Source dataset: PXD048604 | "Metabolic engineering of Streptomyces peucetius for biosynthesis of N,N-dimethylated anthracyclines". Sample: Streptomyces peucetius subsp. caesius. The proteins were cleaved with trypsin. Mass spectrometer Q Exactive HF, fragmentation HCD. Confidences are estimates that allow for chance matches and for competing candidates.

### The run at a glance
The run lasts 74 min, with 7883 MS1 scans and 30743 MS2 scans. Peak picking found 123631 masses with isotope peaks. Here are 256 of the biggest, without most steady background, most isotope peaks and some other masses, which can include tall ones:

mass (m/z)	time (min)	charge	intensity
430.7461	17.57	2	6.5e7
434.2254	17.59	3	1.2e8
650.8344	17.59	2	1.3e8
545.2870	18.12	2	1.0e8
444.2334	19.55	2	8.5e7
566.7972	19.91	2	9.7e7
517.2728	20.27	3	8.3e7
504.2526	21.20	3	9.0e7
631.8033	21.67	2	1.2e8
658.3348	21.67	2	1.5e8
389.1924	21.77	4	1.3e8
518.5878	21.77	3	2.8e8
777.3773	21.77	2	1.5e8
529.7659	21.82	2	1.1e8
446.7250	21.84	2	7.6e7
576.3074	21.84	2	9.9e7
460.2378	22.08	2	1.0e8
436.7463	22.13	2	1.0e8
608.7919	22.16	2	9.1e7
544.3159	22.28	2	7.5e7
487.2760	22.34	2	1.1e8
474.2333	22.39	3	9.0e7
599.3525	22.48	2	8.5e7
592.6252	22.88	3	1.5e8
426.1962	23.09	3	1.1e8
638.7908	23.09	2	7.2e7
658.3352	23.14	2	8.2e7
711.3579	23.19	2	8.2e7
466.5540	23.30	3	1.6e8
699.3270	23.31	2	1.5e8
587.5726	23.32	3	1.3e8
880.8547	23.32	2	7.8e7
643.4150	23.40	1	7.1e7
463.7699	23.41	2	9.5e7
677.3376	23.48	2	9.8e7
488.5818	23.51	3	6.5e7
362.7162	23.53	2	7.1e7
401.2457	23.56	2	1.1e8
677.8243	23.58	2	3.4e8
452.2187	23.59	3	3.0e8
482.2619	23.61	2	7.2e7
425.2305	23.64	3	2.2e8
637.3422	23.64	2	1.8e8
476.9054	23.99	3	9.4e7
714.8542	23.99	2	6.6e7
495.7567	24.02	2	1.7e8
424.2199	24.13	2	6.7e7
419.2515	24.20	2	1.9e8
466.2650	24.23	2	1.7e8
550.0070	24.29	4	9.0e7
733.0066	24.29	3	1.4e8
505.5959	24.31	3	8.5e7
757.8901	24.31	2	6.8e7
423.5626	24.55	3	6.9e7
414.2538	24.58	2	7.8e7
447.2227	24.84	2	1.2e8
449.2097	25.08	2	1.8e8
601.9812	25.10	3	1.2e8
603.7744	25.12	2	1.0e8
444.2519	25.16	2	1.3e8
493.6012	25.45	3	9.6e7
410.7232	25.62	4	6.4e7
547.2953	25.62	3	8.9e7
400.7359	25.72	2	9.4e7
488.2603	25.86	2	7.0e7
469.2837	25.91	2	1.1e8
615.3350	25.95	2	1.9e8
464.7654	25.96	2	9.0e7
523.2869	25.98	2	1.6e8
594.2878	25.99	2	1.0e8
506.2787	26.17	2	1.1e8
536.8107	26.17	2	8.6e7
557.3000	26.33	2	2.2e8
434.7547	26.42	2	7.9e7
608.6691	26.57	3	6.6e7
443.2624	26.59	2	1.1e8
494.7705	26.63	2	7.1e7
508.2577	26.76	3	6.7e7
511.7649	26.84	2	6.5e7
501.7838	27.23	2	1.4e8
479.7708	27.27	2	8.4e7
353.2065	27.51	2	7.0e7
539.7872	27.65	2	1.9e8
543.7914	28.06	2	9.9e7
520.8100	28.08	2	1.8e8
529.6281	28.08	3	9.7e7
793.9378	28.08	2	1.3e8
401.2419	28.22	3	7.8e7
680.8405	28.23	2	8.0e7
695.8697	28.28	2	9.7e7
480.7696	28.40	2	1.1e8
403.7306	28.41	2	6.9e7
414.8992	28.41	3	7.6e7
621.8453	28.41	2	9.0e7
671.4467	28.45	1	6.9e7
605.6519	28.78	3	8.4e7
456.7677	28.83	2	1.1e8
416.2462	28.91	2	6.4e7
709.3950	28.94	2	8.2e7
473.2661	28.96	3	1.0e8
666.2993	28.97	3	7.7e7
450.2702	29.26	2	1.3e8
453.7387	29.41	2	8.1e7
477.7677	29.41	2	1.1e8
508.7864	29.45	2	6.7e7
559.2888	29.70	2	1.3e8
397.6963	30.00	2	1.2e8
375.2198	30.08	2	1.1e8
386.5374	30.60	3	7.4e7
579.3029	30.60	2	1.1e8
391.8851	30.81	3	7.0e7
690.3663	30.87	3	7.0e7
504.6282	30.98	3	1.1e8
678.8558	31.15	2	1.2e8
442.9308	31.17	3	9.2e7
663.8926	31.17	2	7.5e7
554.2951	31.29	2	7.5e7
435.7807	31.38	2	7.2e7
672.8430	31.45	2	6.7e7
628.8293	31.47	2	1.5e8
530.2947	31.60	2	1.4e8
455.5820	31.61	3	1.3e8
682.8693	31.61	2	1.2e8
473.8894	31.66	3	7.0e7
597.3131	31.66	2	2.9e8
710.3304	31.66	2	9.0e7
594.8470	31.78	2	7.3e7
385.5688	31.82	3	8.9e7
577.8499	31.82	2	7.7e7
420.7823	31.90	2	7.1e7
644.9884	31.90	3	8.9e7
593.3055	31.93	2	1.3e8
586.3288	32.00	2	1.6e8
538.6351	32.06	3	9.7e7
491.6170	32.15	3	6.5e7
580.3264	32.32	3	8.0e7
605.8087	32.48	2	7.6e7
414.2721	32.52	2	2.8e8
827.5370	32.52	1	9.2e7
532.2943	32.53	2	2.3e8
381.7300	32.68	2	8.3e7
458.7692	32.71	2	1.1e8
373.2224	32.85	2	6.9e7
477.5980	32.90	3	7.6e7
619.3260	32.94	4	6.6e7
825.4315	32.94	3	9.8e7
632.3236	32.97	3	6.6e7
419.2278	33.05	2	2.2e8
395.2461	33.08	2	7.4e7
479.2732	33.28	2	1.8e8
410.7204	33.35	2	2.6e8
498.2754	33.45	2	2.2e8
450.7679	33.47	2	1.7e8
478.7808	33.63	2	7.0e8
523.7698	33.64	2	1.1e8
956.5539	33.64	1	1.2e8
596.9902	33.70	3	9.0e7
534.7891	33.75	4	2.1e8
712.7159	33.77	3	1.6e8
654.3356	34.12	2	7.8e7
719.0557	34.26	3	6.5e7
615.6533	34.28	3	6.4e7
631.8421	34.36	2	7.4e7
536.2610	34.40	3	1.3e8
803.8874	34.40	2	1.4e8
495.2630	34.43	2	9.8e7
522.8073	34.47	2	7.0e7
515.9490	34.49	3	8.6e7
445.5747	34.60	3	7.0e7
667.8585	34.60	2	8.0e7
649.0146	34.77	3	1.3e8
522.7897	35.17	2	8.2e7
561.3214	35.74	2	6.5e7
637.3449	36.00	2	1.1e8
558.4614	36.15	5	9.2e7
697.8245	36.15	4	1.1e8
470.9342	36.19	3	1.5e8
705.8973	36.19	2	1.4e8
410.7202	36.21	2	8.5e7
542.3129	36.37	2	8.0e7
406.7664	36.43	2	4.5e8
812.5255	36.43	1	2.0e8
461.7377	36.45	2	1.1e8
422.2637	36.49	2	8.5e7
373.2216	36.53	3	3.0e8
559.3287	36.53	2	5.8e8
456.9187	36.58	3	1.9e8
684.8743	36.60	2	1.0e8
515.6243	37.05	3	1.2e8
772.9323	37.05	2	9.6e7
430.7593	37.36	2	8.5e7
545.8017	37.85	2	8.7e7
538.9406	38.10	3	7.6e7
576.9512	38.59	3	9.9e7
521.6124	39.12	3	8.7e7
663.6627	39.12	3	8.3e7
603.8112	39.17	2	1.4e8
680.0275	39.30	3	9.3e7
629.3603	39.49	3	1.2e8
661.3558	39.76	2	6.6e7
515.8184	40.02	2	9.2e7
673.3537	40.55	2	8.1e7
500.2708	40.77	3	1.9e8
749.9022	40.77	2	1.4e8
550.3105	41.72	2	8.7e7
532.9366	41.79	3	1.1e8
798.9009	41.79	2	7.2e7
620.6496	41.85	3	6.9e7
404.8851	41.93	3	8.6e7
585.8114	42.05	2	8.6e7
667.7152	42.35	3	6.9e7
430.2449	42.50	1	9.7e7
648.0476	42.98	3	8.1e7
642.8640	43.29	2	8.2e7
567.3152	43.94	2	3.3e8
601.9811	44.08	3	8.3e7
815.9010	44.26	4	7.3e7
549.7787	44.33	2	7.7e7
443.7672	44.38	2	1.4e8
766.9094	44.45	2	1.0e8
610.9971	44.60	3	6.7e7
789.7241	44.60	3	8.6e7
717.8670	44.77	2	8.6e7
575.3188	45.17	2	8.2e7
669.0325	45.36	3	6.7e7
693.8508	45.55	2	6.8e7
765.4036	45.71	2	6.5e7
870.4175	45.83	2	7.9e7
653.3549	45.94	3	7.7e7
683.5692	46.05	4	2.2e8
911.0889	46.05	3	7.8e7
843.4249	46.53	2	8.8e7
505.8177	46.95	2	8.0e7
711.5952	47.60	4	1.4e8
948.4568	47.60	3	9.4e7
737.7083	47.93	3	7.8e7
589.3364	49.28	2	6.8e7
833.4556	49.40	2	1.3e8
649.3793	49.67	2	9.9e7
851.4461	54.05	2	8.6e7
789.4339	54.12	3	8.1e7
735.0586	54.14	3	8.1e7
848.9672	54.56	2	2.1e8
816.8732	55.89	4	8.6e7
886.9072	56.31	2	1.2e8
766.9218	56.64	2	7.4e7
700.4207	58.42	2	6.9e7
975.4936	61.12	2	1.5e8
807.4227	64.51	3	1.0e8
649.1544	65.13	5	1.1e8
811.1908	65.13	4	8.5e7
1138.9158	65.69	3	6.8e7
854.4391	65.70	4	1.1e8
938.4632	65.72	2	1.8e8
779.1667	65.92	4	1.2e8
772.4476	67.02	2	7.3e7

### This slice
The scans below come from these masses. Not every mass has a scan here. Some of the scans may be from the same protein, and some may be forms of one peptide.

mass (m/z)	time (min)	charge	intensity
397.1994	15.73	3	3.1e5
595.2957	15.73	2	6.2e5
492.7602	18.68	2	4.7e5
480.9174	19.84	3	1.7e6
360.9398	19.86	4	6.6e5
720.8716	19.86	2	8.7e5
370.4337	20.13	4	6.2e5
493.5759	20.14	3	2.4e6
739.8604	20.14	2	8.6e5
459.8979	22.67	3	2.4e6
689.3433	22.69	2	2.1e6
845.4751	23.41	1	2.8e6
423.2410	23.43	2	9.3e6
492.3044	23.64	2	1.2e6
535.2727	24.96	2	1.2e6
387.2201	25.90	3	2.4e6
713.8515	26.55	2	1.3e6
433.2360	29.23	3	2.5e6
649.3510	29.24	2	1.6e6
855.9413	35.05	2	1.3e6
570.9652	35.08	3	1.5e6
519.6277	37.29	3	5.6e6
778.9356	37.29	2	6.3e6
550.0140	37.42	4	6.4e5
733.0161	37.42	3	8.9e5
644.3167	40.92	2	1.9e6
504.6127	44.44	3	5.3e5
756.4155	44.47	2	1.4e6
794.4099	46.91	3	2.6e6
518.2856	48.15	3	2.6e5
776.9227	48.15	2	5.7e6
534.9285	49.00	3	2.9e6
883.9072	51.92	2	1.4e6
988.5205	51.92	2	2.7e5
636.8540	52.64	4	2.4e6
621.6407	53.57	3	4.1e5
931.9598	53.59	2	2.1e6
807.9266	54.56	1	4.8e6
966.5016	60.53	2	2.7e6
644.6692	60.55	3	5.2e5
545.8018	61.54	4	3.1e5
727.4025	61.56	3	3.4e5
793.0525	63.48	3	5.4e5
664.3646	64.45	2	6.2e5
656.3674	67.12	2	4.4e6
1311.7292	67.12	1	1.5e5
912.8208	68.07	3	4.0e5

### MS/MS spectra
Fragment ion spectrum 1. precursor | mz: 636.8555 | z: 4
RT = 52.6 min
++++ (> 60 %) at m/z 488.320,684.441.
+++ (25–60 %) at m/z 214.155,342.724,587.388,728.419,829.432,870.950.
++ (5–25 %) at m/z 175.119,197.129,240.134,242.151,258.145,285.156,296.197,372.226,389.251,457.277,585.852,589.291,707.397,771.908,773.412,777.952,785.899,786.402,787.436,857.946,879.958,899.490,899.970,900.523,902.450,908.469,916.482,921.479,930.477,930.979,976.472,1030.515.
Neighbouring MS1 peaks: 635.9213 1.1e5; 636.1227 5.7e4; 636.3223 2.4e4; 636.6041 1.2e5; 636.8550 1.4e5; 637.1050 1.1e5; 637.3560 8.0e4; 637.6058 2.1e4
Peptide call: GIIEEYRDRLPVTDTTPVVTLR selected as M+1
Match probability: 0.90
Annotation:
ion	m/z
y1	175.119
int(PV)	197.129
int(PVV)	296.197
y6^2	342.724
y3-17	372.226
y3	389.251
y4	488.320
y5	587.388
y6	684.441
b14^2	829.432
b15-18^2	870.950
b15^2	879.958
b16-18^2	921.479
b16^2	930.477
b16^2 M+1	930.979
b8	976.472

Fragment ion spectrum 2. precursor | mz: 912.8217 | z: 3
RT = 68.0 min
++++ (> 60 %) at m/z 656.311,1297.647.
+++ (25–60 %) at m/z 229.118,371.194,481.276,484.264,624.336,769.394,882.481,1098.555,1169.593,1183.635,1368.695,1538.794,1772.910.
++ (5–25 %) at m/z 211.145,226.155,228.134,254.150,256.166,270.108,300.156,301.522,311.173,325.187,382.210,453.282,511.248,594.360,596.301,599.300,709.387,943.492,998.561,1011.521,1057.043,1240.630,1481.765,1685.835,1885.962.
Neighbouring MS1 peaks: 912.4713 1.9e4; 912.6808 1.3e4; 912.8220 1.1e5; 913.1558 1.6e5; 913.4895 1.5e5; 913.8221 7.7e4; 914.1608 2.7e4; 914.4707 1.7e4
Peptide call: AAIDPGVGAVLSFGLAGAASELLGDTAHR
Match probability: 0.99
Annotation:
ion	m/z
int(VGA)	228.134
int(ID)	229.118
int(PGV)	254.150
b3	256.166
int(DPG)	270.108
int(AID)	300.156
int(PGVG)	311.173
b4	371.194
int(PGVGA)	382.210
int(PGVGAV)	481.276
y4	484.264
y5	599.300
b7	624.336
y6	656.311
y7	769.394
y8	882.481
y19^2	943.492
y9	1011.521
y22^2	1057.043
y10	1098.555
y11	1169.593
y25^2	1183.635
y12	1240.630
y13	1297.647
y14	1368.695
y15	1481.765
y16	1538.794
y17	1685.835
y18	1772.910
y19	1885.962

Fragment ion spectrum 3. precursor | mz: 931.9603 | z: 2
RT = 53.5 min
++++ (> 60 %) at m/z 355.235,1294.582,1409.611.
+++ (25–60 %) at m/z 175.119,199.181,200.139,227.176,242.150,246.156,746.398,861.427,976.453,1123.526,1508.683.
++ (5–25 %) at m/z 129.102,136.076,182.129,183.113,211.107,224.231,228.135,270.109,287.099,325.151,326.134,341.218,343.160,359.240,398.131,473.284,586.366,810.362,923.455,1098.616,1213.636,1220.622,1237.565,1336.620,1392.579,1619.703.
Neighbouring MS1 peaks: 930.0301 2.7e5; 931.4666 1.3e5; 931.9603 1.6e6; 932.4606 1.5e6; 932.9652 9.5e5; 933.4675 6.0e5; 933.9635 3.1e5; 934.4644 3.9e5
Peptide call: ILQVDGNFDDC[+57.0215]LNLAR
Match probability: 0.99
Annotation:
ion	m/z
y1	175.119
a2	199.181
int(QV-28)	200.139
b2	227.176
int(QV)	228.135
int(LQ)	242.150
y2	246.156
int(DGN)	287.099
int(LQV)	341.218
int(QVD)	343.160
b3	355.235
y3	359.240
y4	473.284
y5	586.366
y6	746.398
y14-17^2	810.362
y7	861.427
y8	976.453
y9	1123.526
y10	1237.565
y11	1294.582
y12-17	1392.579
y12	1409.611
y13	1508.683
y14-17	1619.703

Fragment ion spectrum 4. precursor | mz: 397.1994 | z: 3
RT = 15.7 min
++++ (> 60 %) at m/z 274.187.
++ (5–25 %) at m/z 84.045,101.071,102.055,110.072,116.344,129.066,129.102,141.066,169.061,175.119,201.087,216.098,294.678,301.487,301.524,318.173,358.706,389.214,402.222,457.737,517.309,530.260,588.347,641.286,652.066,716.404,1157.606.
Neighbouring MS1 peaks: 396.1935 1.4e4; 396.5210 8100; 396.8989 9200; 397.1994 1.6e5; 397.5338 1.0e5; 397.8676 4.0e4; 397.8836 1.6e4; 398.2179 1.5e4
Peptide call: EGAESGAAKDVR
Match probability: 0.99
Annotation:
ion	m/z
E-18 immonium	84.045
int(GA-28)	101.071
a1	102.055
int(GA)	129.066
b2-18	169.061
y1	175.119
int(AE)	201.087
int(SGA)	216.098
y2	274.187
y5^2	294.678
y7^2	358.706
y3	389.214
y8^2	402.222
y9-18^2	457.737
y4	517.309
y5	588.347
y7	716.404

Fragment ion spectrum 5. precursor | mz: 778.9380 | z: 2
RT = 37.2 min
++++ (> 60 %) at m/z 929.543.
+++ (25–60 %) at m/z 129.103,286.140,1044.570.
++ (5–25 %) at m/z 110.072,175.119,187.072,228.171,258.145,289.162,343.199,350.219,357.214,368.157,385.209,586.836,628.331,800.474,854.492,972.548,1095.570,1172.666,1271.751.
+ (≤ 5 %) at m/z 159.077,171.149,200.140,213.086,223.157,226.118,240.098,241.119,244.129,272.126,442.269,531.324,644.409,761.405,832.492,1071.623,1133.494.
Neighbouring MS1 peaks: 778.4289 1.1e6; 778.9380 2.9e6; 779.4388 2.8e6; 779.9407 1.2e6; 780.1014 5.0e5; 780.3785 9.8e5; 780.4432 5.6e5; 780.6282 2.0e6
Peptide call: GEVVKDPSTIATAIR
Match probability: 0.99
Annotation:
ion	m/z
a2	159.077
y1	175.119
b2	187.072
int(DP)	213.086
int(VK)	228.171
int(KD)	244.129
a3	258.145
b3	286.140
int(VKD)	343.199
a4	357.214
b4	385.209
int(VVKD)	442.269
y5	531.324
y11^2	586.836
b6	628.331
y6	644.409
y8	832.492
y9	929.543
y10	1044.570
y11	1172.666

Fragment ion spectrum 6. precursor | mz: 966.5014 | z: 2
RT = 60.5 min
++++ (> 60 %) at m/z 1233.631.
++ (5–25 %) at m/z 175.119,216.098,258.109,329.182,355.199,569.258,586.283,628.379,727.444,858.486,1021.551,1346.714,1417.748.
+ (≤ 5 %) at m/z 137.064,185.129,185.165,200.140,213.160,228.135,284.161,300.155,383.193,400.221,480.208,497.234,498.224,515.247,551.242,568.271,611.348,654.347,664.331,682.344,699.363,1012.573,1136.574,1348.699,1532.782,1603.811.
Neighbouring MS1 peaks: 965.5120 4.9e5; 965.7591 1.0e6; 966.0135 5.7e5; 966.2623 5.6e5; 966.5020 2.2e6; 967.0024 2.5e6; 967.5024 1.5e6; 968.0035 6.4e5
Peptide call: TNIADALPDYMVPSAVVR
Match probability: 0.99
Annotation:
ion	m/z
y1	175.119
int(IA)	185.129
int(NI-28)	200.140
b2	216.098
int(NI)	228.135
int(ADA)	258.109
int(VPS)	284.161
int(IAD)	300.155
b3	329.182
int(VPSA)	355.199
b4-17	383.193
b4	400.221
b5-18	497.234
b5-17	498.224
b5	515.247
b6-18	568.271
b6-17	569.258
b6	586.283
y6-17	611.348
y6	628.379
b7-17	682.344
b7	699.363
y7	727.444
y8	858.486
y9	1021.551
y10	1136.574
y11	1233.631
y12	1346.714
y13	1417.748
y14	1532.782
y15	1603.811

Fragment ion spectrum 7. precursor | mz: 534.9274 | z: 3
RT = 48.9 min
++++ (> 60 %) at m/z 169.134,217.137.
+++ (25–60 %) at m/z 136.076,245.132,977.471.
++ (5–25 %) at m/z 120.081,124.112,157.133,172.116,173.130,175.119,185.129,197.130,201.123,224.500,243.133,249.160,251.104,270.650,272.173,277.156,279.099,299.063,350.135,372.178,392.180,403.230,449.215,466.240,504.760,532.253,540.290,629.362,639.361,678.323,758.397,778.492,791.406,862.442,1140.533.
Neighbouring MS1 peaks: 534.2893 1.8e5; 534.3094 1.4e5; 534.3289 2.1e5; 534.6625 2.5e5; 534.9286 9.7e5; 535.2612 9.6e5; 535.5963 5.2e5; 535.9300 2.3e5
Peptide call: no confident match

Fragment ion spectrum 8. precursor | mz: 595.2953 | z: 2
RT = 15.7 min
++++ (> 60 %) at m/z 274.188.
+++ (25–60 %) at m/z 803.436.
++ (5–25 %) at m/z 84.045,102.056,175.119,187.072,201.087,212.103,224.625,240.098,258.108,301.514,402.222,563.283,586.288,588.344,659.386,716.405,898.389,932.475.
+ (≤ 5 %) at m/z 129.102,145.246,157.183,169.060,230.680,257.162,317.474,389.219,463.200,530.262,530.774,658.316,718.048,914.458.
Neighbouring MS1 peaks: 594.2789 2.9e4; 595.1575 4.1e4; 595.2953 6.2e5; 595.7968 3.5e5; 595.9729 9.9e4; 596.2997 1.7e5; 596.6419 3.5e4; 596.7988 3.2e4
The same neutral mass as scan 4, at another charge and at about the same time. Recurring here: scan 4's y1, y2, y3, y5, y7 and y8^2.
Peptide call: EGAESGAAKDVR
Match probability: 0.99
Annotation:
ion	m/z
E-18 immonium	84.045
a1	102.056
b2-18	169.060
y1	175.119
b2	187.072
int(AE)	201.087
b3-18	240.098
y2-17	257.162
b3	258.108
y2	274.188
y3	389.219
y8^2	402.222
y11^2	530.774
precursor-18^2	586.288
y5	588.344
y6	659.386
y7	716.405
y8	803.436
b10-18	898.389
y9	932.475

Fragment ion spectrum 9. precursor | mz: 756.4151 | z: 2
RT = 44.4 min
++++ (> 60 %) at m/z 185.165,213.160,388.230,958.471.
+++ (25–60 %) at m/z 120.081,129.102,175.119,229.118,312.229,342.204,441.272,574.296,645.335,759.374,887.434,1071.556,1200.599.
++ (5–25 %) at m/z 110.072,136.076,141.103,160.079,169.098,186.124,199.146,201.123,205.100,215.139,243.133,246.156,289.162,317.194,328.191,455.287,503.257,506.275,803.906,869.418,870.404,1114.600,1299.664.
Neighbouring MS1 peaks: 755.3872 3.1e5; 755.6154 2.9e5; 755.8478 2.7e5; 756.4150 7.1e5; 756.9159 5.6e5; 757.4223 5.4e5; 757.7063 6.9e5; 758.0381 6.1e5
Peptide call: LVVELAQNAADAAAR
Match probability: 0.99
Annotation:
ion	m/z
y1	175.119
a2	185.165
int(VV)	199.146
int(VE-28)	201.123
b2	213.160
int(EL-28)	215.139
int(VE)	229.118
int(EL)	243.133
y2	246.156
b3	312.229
y3	317.194
int(VEL)	342.204
y4	388.230
b4	441.272
y5	503.257
y6	574.296
y7	645.335
y8	759.374
y9-18	869.418
y9-17	870.404
y9	887.434
y10	958.471
y11	1071.556
y12	1200.599
y13	1299.664

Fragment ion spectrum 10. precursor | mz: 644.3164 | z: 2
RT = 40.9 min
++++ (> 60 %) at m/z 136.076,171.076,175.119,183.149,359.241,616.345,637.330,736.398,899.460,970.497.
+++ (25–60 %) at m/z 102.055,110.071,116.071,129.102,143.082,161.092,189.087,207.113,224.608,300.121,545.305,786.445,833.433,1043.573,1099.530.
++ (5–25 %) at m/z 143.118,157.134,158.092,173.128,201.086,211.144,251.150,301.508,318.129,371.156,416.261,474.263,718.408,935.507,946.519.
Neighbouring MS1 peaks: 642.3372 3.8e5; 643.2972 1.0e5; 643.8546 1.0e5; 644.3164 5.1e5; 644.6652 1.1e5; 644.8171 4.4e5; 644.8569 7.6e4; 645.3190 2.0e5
Peptide call: STEAYVYDAIR
Match probability: 0.99
Annotation:
ion	m/z
E immonium	102.055
Y immonium	136.076
y1-17	158.092
a2	161.092
b2-18	171.076
y1	175.119
b2	189.087
int(EA)	201.086
b3-18	300.121
b3	318.129
y3	359.241
b4-18	371.156
y4	474.263
y5	637.330
y6	736.398
y7	899.460
y8	970.497
y9	1099.530
Probable co-eluting peptide: SGVPIDTETIVR [z=2] - y6 718.408, y7 833.433, y8 946.519, y9 1043.573

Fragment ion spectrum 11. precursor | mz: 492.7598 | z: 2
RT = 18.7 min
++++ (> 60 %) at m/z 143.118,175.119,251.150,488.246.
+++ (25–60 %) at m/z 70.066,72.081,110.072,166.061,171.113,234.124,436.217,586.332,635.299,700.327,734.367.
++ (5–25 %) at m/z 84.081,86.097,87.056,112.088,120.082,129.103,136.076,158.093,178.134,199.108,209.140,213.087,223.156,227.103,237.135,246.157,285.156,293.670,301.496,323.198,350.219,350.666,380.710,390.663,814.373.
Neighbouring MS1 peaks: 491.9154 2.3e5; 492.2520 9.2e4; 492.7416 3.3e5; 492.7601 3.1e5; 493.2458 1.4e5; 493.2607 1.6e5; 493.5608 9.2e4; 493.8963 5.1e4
Peptide call: LHVTETER
Match probability: 0.80
Other possibilities: other (confidence 0.20)
Annotation:
ion	m/z
V immonium	72.081
L/I immonium	86.097
H immonium	110.072
R-17 immonium	112.088
y1-17	158.093
y1	175.119
a2	223.156
b2	251.150
b3	350.219
y7^2	436.217
y5	635.299
y6	734.367
Probable co-eluting peptide: AVNPDPTDR [z=2] - b2 171.113, b3 285.156, y4 488.246, y6 700.327, y7 814.373

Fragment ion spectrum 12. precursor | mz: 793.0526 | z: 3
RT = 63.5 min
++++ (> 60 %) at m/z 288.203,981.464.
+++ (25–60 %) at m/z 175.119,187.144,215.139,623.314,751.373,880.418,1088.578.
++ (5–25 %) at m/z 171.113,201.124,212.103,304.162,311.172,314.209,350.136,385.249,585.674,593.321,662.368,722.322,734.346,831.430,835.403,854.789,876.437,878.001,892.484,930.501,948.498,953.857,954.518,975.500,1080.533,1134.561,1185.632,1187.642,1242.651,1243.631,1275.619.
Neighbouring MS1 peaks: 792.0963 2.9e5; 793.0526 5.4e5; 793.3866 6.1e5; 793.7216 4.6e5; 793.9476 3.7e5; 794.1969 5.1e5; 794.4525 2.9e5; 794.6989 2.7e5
Peptide call: MKEAFDLLGEYVTEQGYDLR
Match probability: 0.99
Annotation:
ion	m/z
int(LG)	171.113
y1	175.119
int(VT)	201.124
y2	288.203
int(GEY)	350.136
y5	623.314
b6	722.322
y6-17	734.346
y6	751.373
b7	835.403
y7	880.418
b8	948.498
y8	981.464
y9	1080.533
b10	1134.561

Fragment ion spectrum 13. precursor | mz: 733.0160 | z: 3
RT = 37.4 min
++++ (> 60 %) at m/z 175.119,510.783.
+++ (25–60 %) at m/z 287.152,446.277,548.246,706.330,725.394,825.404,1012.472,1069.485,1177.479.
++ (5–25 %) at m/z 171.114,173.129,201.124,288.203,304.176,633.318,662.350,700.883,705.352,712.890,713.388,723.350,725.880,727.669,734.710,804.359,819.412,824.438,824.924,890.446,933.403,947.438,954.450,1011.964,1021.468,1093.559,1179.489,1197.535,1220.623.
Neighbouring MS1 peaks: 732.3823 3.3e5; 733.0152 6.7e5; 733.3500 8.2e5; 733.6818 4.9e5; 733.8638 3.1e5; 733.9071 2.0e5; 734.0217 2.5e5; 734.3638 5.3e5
Peptide call: FREDANAEEDLALGGYRDR
Match probability: 0.90
Annotation:
ion	m/z
int(LG)	171.114
y1	175.119
b2-17	287.152
b2	304.176
y9^2	510.783
b4	548.246
y6-18	705.352
y6-17	706.330
y6	723.350
b7	804.359
y7-17	819.412
y15^2	825.404
y8-17	890.446
b8	933.403
y17^2	947.438
b17^2	954.450
b18^2	1011.964
b18^2 M+1	1012.472
b10	1177.479

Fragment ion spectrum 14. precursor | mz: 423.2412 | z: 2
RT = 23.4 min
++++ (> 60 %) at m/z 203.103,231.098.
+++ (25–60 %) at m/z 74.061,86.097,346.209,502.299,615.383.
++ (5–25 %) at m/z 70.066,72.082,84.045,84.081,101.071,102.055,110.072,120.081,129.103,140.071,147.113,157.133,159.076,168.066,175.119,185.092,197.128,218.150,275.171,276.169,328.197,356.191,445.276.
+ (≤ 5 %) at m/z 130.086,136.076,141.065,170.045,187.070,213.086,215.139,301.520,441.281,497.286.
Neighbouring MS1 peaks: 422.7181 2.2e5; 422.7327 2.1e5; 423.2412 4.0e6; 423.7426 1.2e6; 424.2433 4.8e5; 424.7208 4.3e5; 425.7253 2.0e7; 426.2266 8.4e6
Peptide call: TELGVAGAK
Match probability: 0.99
Annotation:
ion	m/z
V immonium	72.082
a1	74.061
E-18 immonium	84.045
K-17 immonium	84.081
L/I immonium	86.097
E immonium	102.055
y1-18	129.103
y1-17	130.086
y1	147.113
a2	203.103
b2-18	213.086
y2	218.150
b2	231.098
y3	275.171
y4-18	328.197
y4	346.209
y5	445.276
y6	502.299
y7	615.383

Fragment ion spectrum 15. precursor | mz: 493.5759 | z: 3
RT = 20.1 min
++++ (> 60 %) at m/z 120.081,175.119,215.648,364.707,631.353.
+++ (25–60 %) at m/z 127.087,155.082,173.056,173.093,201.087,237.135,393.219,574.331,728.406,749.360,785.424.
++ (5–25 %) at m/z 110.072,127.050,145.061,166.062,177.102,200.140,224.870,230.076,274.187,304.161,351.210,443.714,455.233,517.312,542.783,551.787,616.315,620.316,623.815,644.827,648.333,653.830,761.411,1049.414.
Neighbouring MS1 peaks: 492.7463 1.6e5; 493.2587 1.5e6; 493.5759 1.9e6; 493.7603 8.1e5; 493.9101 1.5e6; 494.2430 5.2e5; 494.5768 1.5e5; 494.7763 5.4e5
Peptide call: DGGFTANDRDVRR
Match probability: 0.99
Annotation:
ion	m/z
F immonium	120.081
a2	145.061
b2	173.056
y1	175.119
y3^2	215.648
b3	230.076
y5^2	351.210
y12^3	455.233
y9-18^2	542.783
y9^2	551.787
y10-18^2	616.315
y11-18^2	644.827
y11^2	653.830
b10	1049.414

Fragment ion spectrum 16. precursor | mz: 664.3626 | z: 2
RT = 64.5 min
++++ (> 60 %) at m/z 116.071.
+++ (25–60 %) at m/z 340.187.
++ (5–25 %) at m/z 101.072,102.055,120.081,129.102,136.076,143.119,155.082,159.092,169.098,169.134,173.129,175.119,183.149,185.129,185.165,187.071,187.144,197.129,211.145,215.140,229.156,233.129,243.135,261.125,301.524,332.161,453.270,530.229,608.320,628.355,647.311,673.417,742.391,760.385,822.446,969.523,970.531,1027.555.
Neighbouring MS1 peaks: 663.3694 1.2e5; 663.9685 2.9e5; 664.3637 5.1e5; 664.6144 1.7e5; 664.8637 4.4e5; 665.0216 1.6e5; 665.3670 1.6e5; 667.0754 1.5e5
Peptide call: VLEGM[+15.9949]TIPLELP
Match probability: 0.90
Annotation:
ion	m/z
E immonium	102.055
y1	116.071
a2	185.165
y2-18	211.145
y2	229.156
y3-18	340.187
y4-18	453.270
b6	647.311
b9	970.531

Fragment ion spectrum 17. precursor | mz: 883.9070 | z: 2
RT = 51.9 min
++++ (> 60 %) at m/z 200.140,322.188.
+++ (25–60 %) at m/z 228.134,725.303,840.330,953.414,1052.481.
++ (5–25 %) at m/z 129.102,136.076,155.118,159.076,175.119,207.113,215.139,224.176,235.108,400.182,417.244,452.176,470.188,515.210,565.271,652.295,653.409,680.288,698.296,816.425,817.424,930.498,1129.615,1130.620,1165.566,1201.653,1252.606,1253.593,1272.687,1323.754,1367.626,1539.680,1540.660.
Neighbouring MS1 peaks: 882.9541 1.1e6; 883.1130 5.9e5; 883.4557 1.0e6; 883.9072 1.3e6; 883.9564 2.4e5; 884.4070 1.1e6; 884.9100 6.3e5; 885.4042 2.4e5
Peptide call: [+57.0215]-GLGDDSLVLDC[+57.0215]GADFR
Match probability: 0.60
Other possibilities: other (confidence 0.40)
Annotation:
ion	m/z
y1	175.119
a2	200.140
b2	228.134
y2	322.188
b4	400.182
b5	515.210
y5	565.271
y6	725.303
y7	840.330
y8	953.414
y9	1052.481
y10	1165.566
y11	1252.606
y12	1367.626
y14	1539.680

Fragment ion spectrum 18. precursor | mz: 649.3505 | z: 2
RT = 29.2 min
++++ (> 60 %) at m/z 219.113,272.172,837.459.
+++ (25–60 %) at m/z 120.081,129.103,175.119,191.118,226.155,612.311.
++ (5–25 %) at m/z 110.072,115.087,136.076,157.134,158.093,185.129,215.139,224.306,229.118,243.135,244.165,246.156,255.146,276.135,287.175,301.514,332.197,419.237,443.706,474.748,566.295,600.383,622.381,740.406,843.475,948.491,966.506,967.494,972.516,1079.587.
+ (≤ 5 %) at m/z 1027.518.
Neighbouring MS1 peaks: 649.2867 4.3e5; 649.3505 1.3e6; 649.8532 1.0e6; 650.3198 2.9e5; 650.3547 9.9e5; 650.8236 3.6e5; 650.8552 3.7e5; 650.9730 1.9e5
Peptide call: FAIEPKPNEPR
Match probability: 0.99
Annotation:
ion	m/z
F immonium	120.081
int(AI-28)	157.134
y1-17	158.093
y1	175.119
int(AI)	185.129
a2	191.118
int(IE-28)	215.139
b2	219.113
int(PK)	226.155
int(IE)	243.135
y2-17	255.146
y2	272.172
b3	332.197
y7^2	419.237
y8-18^2	474.748
int(PKPNE)	566.295
y5	612.311
y6	740.406
y7	837.459
y8-18	948.491
y8	966.506
y9	1079.587

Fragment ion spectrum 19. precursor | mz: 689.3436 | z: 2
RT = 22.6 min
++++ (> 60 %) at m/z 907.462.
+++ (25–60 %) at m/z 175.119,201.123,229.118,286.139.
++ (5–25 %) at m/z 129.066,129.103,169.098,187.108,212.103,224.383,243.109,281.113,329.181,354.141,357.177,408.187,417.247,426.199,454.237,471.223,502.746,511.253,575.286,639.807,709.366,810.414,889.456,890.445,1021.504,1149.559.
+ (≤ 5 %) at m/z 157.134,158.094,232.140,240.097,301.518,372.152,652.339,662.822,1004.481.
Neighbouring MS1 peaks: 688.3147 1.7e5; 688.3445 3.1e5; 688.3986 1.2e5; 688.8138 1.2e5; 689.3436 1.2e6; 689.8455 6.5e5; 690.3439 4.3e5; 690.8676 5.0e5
Peptide call: VEGANPTGSFKDR
Match probability: 0.99
Annotation:
ion	m/z
int(GA)	129.066
y1-17	158.094
y1	175.119
a2	201.123
int(NP)	212.103
b2	229.118
int(GAN)	243.109
b3	286.139
a4	329.181
b4	357.177
int(EGAN)	372.152
y8^2	454.237
b5	471.223
y9-17^2	502.746
y9^2	511.253
y11^2	575.286
y12^2	639.807
y5	652.339
y6	709.366
y7	810.414
y8-18	889.456
y8-17	890.445
y8	907.462
y9-17	1004.481
y9	1021.504
y11	1149.559

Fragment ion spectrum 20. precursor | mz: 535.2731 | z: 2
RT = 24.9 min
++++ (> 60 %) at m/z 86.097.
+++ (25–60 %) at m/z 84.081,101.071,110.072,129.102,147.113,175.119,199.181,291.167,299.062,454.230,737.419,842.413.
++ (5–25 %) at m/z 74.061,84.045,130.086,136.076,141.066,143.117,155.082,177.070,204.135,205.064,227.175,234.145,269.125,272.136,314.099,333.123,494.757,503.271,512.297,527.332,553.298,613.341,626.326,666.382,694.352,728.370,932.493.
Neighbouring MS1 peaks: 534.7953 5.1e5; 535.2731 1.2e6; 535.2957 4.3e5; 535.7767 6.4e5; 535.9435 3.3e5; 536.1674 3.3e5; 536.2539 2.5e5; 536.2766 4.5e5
Peptide call: M[+15.9949]GQALVYGSK
Match probability: 0.99
Annotation:
ion	m/z
Q-17 immonium	84.045
K-17 immonium	84.081
L/I immonium	86.097
Q immonium	101.071
y1-18	129.102
y1-17	130.086
Y immonium	136.076
b2-64	141.066
y1	147.113
a2	177.070
b2	205.064
y2	234.145
b3-64	269.125
y3	291.167
b3	333.123
y4	454.230
precursor-64^2	503.271
y5	553.298
y6	666.382
y7	737.419

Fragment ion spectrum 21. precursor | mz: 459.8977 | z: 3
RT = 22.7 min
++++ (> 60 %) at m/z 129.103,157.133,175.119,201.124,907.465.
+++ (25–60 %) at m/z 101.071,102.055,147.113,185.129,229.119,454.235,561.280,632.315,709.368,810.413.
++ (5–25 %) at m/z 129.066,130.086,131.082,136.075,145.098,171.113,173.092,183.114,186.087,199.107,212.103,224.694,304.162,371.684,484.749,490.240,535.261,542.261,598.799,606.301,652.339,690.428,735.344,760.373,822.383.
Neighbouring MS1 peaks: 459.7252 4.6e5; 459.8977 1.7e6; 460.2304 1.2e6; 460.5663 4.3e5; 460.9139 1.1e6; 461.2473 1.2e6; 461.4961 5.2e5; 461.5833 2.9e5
Same neutral mass as scan 19, in a different charge state and at about the same time. Recurring here: that scan's b2, y1, y5, y6, y7, y8 and y8^2.
Peptide call: VEGANPTGSFKDR
Match probability: 0.99
Annotation:
ion	m/z
E immonium	102.055
y1	175.119
a2	201.124
b2	229.119
y8^2	454.235
y5	652.339
y6	709.368
y7	810.413
y8	907.465

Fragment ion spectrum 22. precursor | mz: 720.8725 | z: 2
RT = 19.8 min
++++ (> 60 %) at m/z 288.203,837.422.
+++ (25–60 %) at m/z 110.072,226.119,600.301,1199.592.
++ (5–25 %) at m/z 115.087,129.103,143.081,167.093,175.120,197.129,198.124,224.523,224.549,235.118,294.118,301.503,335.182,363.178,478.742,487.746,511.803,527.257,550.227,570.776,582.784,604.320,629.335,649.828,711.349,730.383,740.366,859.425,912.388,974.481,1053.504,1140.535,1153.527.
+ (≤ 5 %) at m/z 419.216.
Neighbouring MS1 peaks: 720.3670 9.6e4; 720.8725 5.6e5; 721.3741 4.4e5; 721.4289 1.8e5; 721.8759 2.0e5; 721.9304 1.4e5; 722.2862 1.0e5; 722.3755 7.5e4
Peptide call: AAVPQHPAHEDLR
Match probability: 0.99
Annotation:
ion	m/z
H immonium	110.072
a2	115.087
b2	143.081
y1	175.120
int(VP)	197.129
int(PQ-28)	198.124
int(PQ)	226.119
int(HP)	235.118
y2	288.203
int(PQH)	363.178
y7^2	419.216
y8-18^2	478.742
y8^2	487.746
int(PAHED)	550.227
y10^2	600.301
b6	604.320
y11^2	649.828
y6	740.366
y7	837.422
y8	974.481
b11	1153.527
y10	1199.592

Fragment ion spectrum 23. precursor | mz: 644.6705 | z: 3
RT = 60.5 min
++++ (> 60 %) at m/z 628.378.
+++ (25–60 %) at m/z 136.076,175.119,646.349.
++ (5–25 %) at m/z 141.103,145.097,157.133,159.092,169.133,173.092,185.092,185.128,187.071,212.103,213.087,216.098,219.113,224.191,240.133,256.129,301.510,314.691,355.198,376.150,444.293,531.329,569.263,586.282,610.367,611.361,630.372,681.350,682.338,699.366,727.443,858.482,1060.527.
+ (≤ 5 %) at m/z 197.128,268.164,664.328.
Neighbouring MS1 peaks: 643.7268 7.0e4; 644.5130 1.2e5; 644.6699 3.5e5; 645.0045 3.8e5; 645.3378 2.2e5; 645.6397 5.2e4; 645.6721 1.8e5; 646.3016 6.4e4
The same neutral mass as scan 6, at another charge and at about the same time. Recurring here: scan 6's b2, b6, b7, y1, y6, y7 and y8.
Peptide call: TNIADALPDYMVPSAVVR
Match probability: 0.99
Annotation:
ion	m/z
Y immonium	136.076
int(IA-28)	157.133
int(VP-28)	169.133
y1	175.119
int(PS)	185.092
int(IA)	185.128
int(AD)	187.071
int(VP)	197.128
int(PD)	213.087
b2	216.098
int(PSA)	256.129
y6^2	314.691
int(VPSA)	355.198
int(PDY)	376.150
y4	444.293
y5	531.329
b6-17	569.263
b6	586.282
y6-18	610.367
y6-17	611.361
y6	628.378
b7-18	681.350
b7-17	682.338
b7	699.366
y7	727.443
y8	858.482

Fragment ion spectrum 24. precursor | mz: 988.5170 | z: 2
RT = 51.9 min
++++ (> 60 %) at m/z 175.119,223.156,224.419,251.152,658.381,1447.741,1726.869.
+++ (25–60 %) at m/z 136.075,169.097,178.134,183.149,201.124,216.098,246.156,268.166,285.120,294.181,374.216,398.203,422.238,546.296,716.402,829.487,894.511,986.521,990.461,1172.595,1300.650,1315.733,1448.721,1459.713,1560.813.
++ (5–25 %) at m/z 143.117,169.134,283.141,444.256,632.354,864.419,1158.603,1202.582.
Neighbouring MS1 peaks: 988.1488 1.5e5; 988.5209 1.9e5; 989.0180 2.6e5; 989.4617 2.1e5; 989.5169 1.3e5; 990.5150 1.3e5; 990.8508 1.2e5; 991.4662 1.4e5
Peptide call: NTSLLFQNNDIGIATQAR
Match probability: 0.99
Annotation:
ion	m/z
y1	175.119
b2	216.098
y2	246.156
b3-18	285.120
y3	374.216
b4-18	398.203
y5	546.296
y7	716.402
y8	829.487
y11	1172.595
y12	1300.650
y13	1447.741
y14	1560.813

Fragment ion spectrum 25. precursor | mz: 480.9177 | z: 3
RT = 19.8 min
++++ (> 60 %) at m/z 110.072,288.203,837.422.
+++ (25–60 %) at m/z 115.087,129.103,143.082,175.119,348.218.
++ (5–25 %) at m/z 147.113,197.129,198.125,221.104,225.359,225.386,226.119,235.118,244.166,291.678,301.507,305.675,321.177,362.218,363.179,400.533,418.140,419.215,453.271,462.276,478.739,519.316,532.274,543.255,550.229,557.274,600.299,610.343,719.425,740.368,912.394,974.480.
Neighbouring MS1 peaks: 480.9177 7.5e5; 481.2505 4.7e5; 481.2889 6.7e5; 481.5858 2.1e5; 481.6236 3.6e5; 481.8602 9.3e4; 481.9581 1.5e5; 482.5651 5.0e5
The same neutral mass as scan 22, at another charge and at about the same time. Recurring here: scan 22's b2, y1, y2, y6, y7, y7^2, y8 and y10^2.
Peptide call: AAVPQHPAHEDLR
Match probability: 0.99
Annotation:
ion	m/z
H immonium	110.072
a2	115.087
b2	143.082
y1	175.119
int(VP)	197.129
int(PQ-28)	198.125
int(PQ)	226.119
int(HP)	235.118
y2	288.203
int(PQH)	363.179
y10^3	400.533
y7^2	419.215
y8-18^2	478.739
y4	532.274
y9-17^2	543.255
int(PAHED)	550.229
y10^2	600.299
y6	740.368
y7	837.422
y8	974.480
Probable co-eluting peptide: KRTSHITVVVSSK [z=3] - y1 147.113, y3 321.177, y5 519.316, b5 610.343, y7 719.425

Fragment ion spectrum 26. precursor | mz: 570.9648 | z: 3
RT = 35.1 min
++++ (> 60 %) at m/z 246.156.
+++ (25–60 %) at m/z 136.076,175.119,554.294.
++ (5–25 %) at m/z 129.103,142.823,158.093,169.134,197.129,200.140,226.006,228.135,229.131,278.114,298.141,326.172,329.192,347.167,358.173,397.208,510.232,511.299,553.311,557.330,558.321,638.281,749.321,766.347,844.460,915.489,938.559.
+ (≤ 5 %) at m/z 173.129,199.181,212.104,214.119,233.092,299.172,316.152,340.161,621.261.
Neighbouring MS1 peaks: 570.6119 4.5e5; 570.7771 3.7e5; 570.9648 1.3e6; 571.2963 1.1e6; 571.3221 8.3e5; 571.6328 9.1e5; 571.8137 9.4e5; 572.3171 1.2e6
Peptide call: KIDSLISSTQQYGDR
Match probability: 0.90
Annotation:
ion	m/z
Y immonium	136.076
y1-17	158.093
y1	175.119
int(IDS-18)	298.141
int(IDS)	316.152
int(TQQ-18)	340.161
y3	347.167
int(TQQ)	358.173
y4	510.232
b5	557.330
y5-17	621.261
y6-17	749.321
y6	766.347

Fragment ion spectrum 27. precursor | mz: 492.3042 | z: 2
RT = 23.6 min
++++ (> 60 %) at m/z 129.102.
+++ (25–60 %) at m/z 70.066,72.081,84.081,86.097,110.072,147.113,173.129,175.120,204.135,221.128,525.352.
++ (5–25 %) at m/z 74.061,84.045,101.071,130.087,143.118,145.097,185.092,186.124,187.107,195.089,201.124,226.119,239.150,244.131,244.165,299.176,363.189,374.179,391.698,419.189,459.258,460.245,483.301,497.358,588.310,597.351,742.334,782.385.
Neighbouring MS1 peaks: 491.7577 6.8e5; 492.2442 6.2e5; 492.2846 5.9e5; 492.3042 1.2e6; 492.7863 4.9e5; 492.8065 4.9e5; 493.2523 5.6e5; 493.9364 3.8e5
Peptide call: KGGPVKVNGK
Match probability: 0.45
Other possibilities: other (confidence 0.55)
Annotation:
ion	m/z
P immonium	70.066
V immonium	72.081
K-17 immonium	84.081
y1-18	129.102
y1-17	130.087
y1	147.113
b2	186.124
y2-17	187.107
y2	204.135
b3-17	226.119
precursor-18^2	483.301

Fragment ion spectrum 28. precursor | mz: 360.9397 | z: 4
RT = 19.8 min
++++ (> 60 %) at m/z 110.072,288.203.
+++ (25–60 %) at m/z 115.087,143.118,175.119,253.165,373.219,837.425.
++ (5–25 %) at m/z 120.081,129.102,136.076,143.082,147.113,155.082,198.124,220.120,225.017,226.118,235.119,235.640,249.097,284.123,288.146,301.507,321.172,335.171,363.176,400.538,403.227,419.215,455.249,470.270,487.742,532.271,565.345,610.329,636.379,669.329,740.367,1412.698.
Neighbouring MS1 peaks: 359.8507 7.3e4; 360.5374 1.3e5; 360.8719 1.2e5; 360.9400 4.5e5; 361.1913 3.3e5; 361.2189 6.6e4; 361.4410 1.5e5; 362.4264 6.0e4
Same neutral mass as scan 22, in a different charge state and at about the same time. Shared peaks include that scan's b2, y1, y2, y6, y7, y7^2 and y8^2.
Peptide call: AAVPQHPAHEDLR
Match probability: 0.99
Annotation:
ion	m/z
H immonium	110.072
a2	115.087
b2	143.082
y1	175.119
int(PQ-28)	198.124
int(PQ)	226.118
int(HP)	235.119
y2	288.203
y5^2	335.171
int(PQH)	363.176
y10^3	400.538
y3	403.227
y7^2	419.215
y8^2	487.742
y4	532.271
y5	669.329
y6	740.367
y7	837.425

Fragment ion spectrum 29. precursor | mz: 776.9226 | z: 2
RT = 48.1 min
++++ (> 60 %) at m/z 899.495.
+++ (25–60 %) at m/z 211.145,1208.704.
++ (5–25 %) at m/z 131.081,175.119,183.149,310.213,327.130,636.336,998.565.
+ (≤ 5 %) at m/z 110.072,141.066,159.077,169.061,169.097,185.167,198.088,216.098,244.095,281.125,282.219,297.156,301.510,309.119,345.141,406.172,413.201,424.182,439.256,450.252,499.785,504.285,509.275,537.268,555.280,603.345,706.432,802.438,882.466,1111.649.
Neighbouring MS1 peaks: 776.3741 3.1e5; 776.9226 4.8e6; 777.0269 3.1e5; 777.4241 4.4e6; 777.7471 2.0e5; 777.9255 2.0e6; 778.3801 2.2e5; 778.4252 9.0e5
Peptide call: EGGTPLVPAQVLSER
Match probability: 0.99
Annotation:
ion	m/z
a2	159.077
b2-18	169.061
int(PA)	169.097
y1	175.119
int(PL-28)	183.149
int(PL)	211.145
a3	216.098
b3	244.095
int(PAQ)	297.156
int(PLV)	310.213
b4-18	327.130
b4	345.141
b5-18	424.182
y8^2	450.252
y9^2	499.785
y4	504.285
b6-18	537.268
b6	555.280
y5	603.345
b7-18	636.336
y7	802.438
y8-17	882.466
y8	899.495
y9	998.565
y10	1111.649
y11	1208.704

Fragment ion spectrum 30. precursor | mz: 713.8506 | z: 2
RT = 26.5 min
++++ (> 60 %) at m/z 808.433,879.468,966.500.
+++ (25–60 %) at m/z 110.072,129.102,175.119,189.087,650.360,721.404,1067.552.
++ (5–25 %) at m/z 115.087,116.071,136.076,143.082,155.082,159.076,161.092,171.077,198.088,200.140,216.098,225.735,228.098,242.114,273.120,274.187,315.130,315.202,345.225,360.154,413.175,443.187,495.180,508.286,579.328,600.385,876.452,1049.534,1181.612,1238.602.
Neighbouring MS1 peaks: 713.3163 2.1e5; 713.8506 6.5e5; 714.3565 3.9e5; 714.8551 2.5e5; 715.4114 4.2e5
Peptide call: STGNTSASAAAYAVR
Match probability: 0.99
Annotation:
ion	m/z
int(AA-28)	115.087
Y immonium	136.076
int(AA)	143.082
int(TG)	159.076
a2	161.092
b2-18	171.077
y1	175.119
b2	189.087
int(NT-18)	198.088
int(NT)	216.098
b3-18	228.098
int(TGN)	273.120
y2	274.187
y3	345.225
b4	360.154
b5-18	443.187
y4	508.286
y5	579.328
y6	650.360
y7	721.404
y8	808.433
y9	879.468
y10	966.500
y11-18	1049.534
y11	1067.552
y12	1181.612
y13	1238.602

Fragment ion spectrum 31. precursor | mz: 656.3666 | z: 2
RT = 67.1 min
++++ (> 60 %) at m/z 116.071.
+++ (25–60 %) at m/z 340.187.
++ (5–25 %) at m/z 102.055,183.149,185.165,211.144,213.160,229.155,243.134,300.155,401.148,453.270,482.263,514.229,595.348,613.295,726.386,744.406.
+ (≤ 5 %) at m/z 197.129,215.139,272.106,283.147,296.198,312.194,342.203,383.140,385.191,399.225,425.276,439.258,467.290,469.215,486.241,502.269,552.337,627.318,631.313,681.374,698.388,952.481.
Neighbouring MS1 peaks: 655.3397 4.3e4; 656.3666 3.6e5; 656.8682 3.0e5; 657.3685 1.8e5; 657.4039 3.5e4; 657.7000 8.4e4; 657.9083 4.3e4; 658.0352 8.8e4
Against scan 16, the neutral mass is about 15.99 Da lighter. The peaks in common include scan 16's y1 and y2. Shifted by that mass: that scan's b6 to 631.313.
Peptide call: VLEGMTIPLELP
Match probability: 0.99
Annotation:
ion	m/z
E immonium	102.055
y1	116.071
a2	185.165
int(TI-18)	197.129
y2-18	211.144
b2	213.160
int(TI)	215.139
y2	229.155
int(LE)	243.134
int(LEG)	300.155
int(TIP)	312.194
y3-18	340.187
b3	342.203
b4	399.225
int(TIPL)	425.276
y4-18	453.270
b6	631.313
b7-18	726.386

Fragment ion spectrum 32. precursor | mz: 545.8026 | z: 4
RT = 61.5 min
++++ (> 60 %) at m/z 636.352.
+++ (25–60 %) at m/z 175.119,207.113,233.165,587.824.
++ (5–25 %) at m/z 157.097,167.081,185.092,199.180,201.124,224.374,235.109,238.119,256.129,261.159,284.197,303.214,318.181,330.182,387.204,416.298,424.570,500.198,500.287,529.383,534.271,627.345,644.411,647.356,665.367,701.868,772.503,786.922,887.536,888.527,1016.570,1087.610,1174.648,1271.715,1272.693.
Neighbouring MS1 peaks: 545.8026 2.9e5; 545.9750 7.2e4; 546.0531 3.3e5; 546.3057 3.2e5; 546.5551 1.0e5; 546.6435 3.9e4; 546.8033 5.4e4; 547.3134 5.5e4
Peptide call: FLSFIGLMPSAEDKDLIKR
Match probability: 0.99
Annotation:
ion	m/z
int(PS-28)	157.097
int(PS-18)	167.081
y1	175.119
int(PS)	185.092
int(LS)	201.124
int(SF-28)	207.113
a2	233.165
int(SF)	235.109
int(PSA-18)	238.119
int(PSA)	256.129
b2	261.159
int(IGL)	284.197
y2	303.214
int(FIG)	318.181
b3-18	330.182
y3	416.298
y11^3	424.570
int(PSAED)	500.198
y4	529.383
y10^2	587.824
y11-18^2	627.345
y11^2	636.352
y5	644.411
b6-18	647.356
b6	665.367
y12^2	701.868
y6	772.503
y14^2	786.922
y7	887.536
y8	1016.570
y9	1087.610
y10	1174.648

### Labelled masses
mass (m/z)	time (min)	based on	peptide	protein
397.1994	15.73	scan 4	EGAESGAAKDVR	xylA
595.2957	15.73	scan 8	EGAESGAAKDVR	xylA
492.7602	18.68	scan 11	LHVTETER (uncertain)	-
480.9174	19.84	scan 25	AAVPQHPAHEDLR	-
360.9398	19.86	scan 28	AAVPQHPAHEDLR	-
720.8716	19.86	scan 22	AAVPQHPAHEDLR	-
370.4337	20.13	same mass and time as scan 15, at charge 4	DGGFTANDRDVRR	xylA
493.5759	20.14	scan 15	DGGFTANDRDVRR	xylA
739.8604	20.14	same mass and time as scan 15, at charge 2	DGGFTANDRDVRR	xylA
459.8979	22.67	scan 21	VEGANPTGSFKDR	thrC
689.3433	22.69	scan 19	VEGANPTGSFKDR	thrC
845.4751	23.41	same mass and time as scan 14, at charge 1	TELGVAGAK	Sporulation protein (A0ABY6IB21)
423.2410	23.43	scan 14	TELGVAGAK	Sporulation protein (A0ABY6IB21)
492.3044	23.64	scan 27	KGGPVKVNGK (only a guess)	lepB, if the peptide is right
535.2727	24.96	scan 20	M[+15.9949]GQALVYGSK	thrC
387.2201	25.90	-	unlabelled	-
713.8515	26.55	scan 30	STGNTSASAAAYAVR	thrC
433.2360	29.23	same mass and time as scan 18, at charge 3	FAIEPKPNEPR	xylA
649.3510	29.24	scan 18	FAIEPKPNEPR	xylA
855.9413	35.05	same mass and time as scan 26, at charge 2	KIDSLISSTQQYGDR	-
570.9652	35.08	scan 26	KIDSLISSTQQYGDR	-
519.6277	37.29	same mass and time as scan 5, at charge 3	GEVVKDPSTIATAIR	thrC
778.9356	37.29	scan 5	GEVVKDPSTIATAIR	thrC
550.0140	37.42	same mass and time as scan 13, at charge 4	FREDANAEEDLALGGYRDR	Molecular chaperone Hsp90 (A0ABY6I780)
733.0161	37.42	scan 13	FREDANAEEDLALGGYRDR	Molecular chaperone Hsp90 (A0ABY6I780)
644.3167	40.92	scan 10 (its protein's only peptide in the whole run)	STEAYVYDAIR	Acetyl-CoA C-acetyltransferase (A0ABY6IFC6) (rests on one peptide)
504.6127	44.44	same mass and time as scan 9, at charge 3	LVVELAQNAADAAAR	Molecular chaperone Hsp90 (A0ABY6I780)
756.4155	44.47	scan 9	LVVELAQNAADAAAR	Molecular chaperone Hsp90 (A0ABY6I780)
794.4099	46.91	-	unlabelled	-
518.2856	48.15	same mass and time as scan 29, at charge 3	EGGTPLVPAQVLSER	thrC
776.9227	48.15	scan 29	EGGTPLVPAQVLSER	thrC
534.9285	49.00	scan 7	unlabelled	-
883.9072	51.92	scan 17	[+57.0215]-GLGDDSLVLDC[+57.0215]GADFR (uncertain)	-
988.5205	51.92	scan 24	NTSLLFQNNDIGIATQAR	-
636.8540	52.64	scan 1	GIIEEYRDRLPVTDTTPVVTLR selected as M+1	thrC
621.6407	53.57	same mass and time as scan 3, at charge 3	ILQVDGNFDDC[+57.0215]LNLAR	thrC
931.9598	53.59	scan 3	ILQVDGNFDDC[+57.0215]LNLAR	thrC
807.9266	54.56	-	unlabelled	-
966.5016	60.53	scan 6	TNIADALPDYMVPSAVVR	-
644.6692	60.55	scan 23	TNIADALPDYMVPSAVVR	-
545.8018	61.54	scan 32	FLSFIGLMPSAEDKDLIKR	lepB
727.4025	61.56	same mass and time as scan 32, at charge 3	FLSFIGLMPSAEDKDLIKR	lepB
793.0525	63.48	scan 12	MKEAFDLLGEYVTEQGYDLR	xylA
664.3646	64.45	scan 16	VLEGM[+15.9949]TIPLELP	-
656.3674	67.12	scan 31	VLEGMTIPLELP	-
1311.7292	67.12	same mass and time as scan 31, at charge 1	VLEGMTIPLELP	-
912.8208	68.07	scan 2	AAIDPGVGAVLSFGLAGAASELLGDTAHR	-

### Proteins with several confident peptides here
- Scans 1, 3, 5, 19, 20, 21, 29 and 30: 7 peptides of Threonine synthase (thrC, A0ABY6IEM2). These scans cover residues 11-47, 56-68, 89-103, 122-147 and 233-247 of its 356 residues.
- Scans 4, 8, 12, 15 and 18: 4 peptides of Xylose isomerase (xylA, A0ABY6IF71). These scans cover residues 103-115, 143-154 and 160-190 of its 389 residues.
- Scans 9 and 13: 2 peptides of Molecular chaperone Hsp90 (OGH68_16155, A0ABY6I780). These scans cover residues 32-65 of its 1052 residues.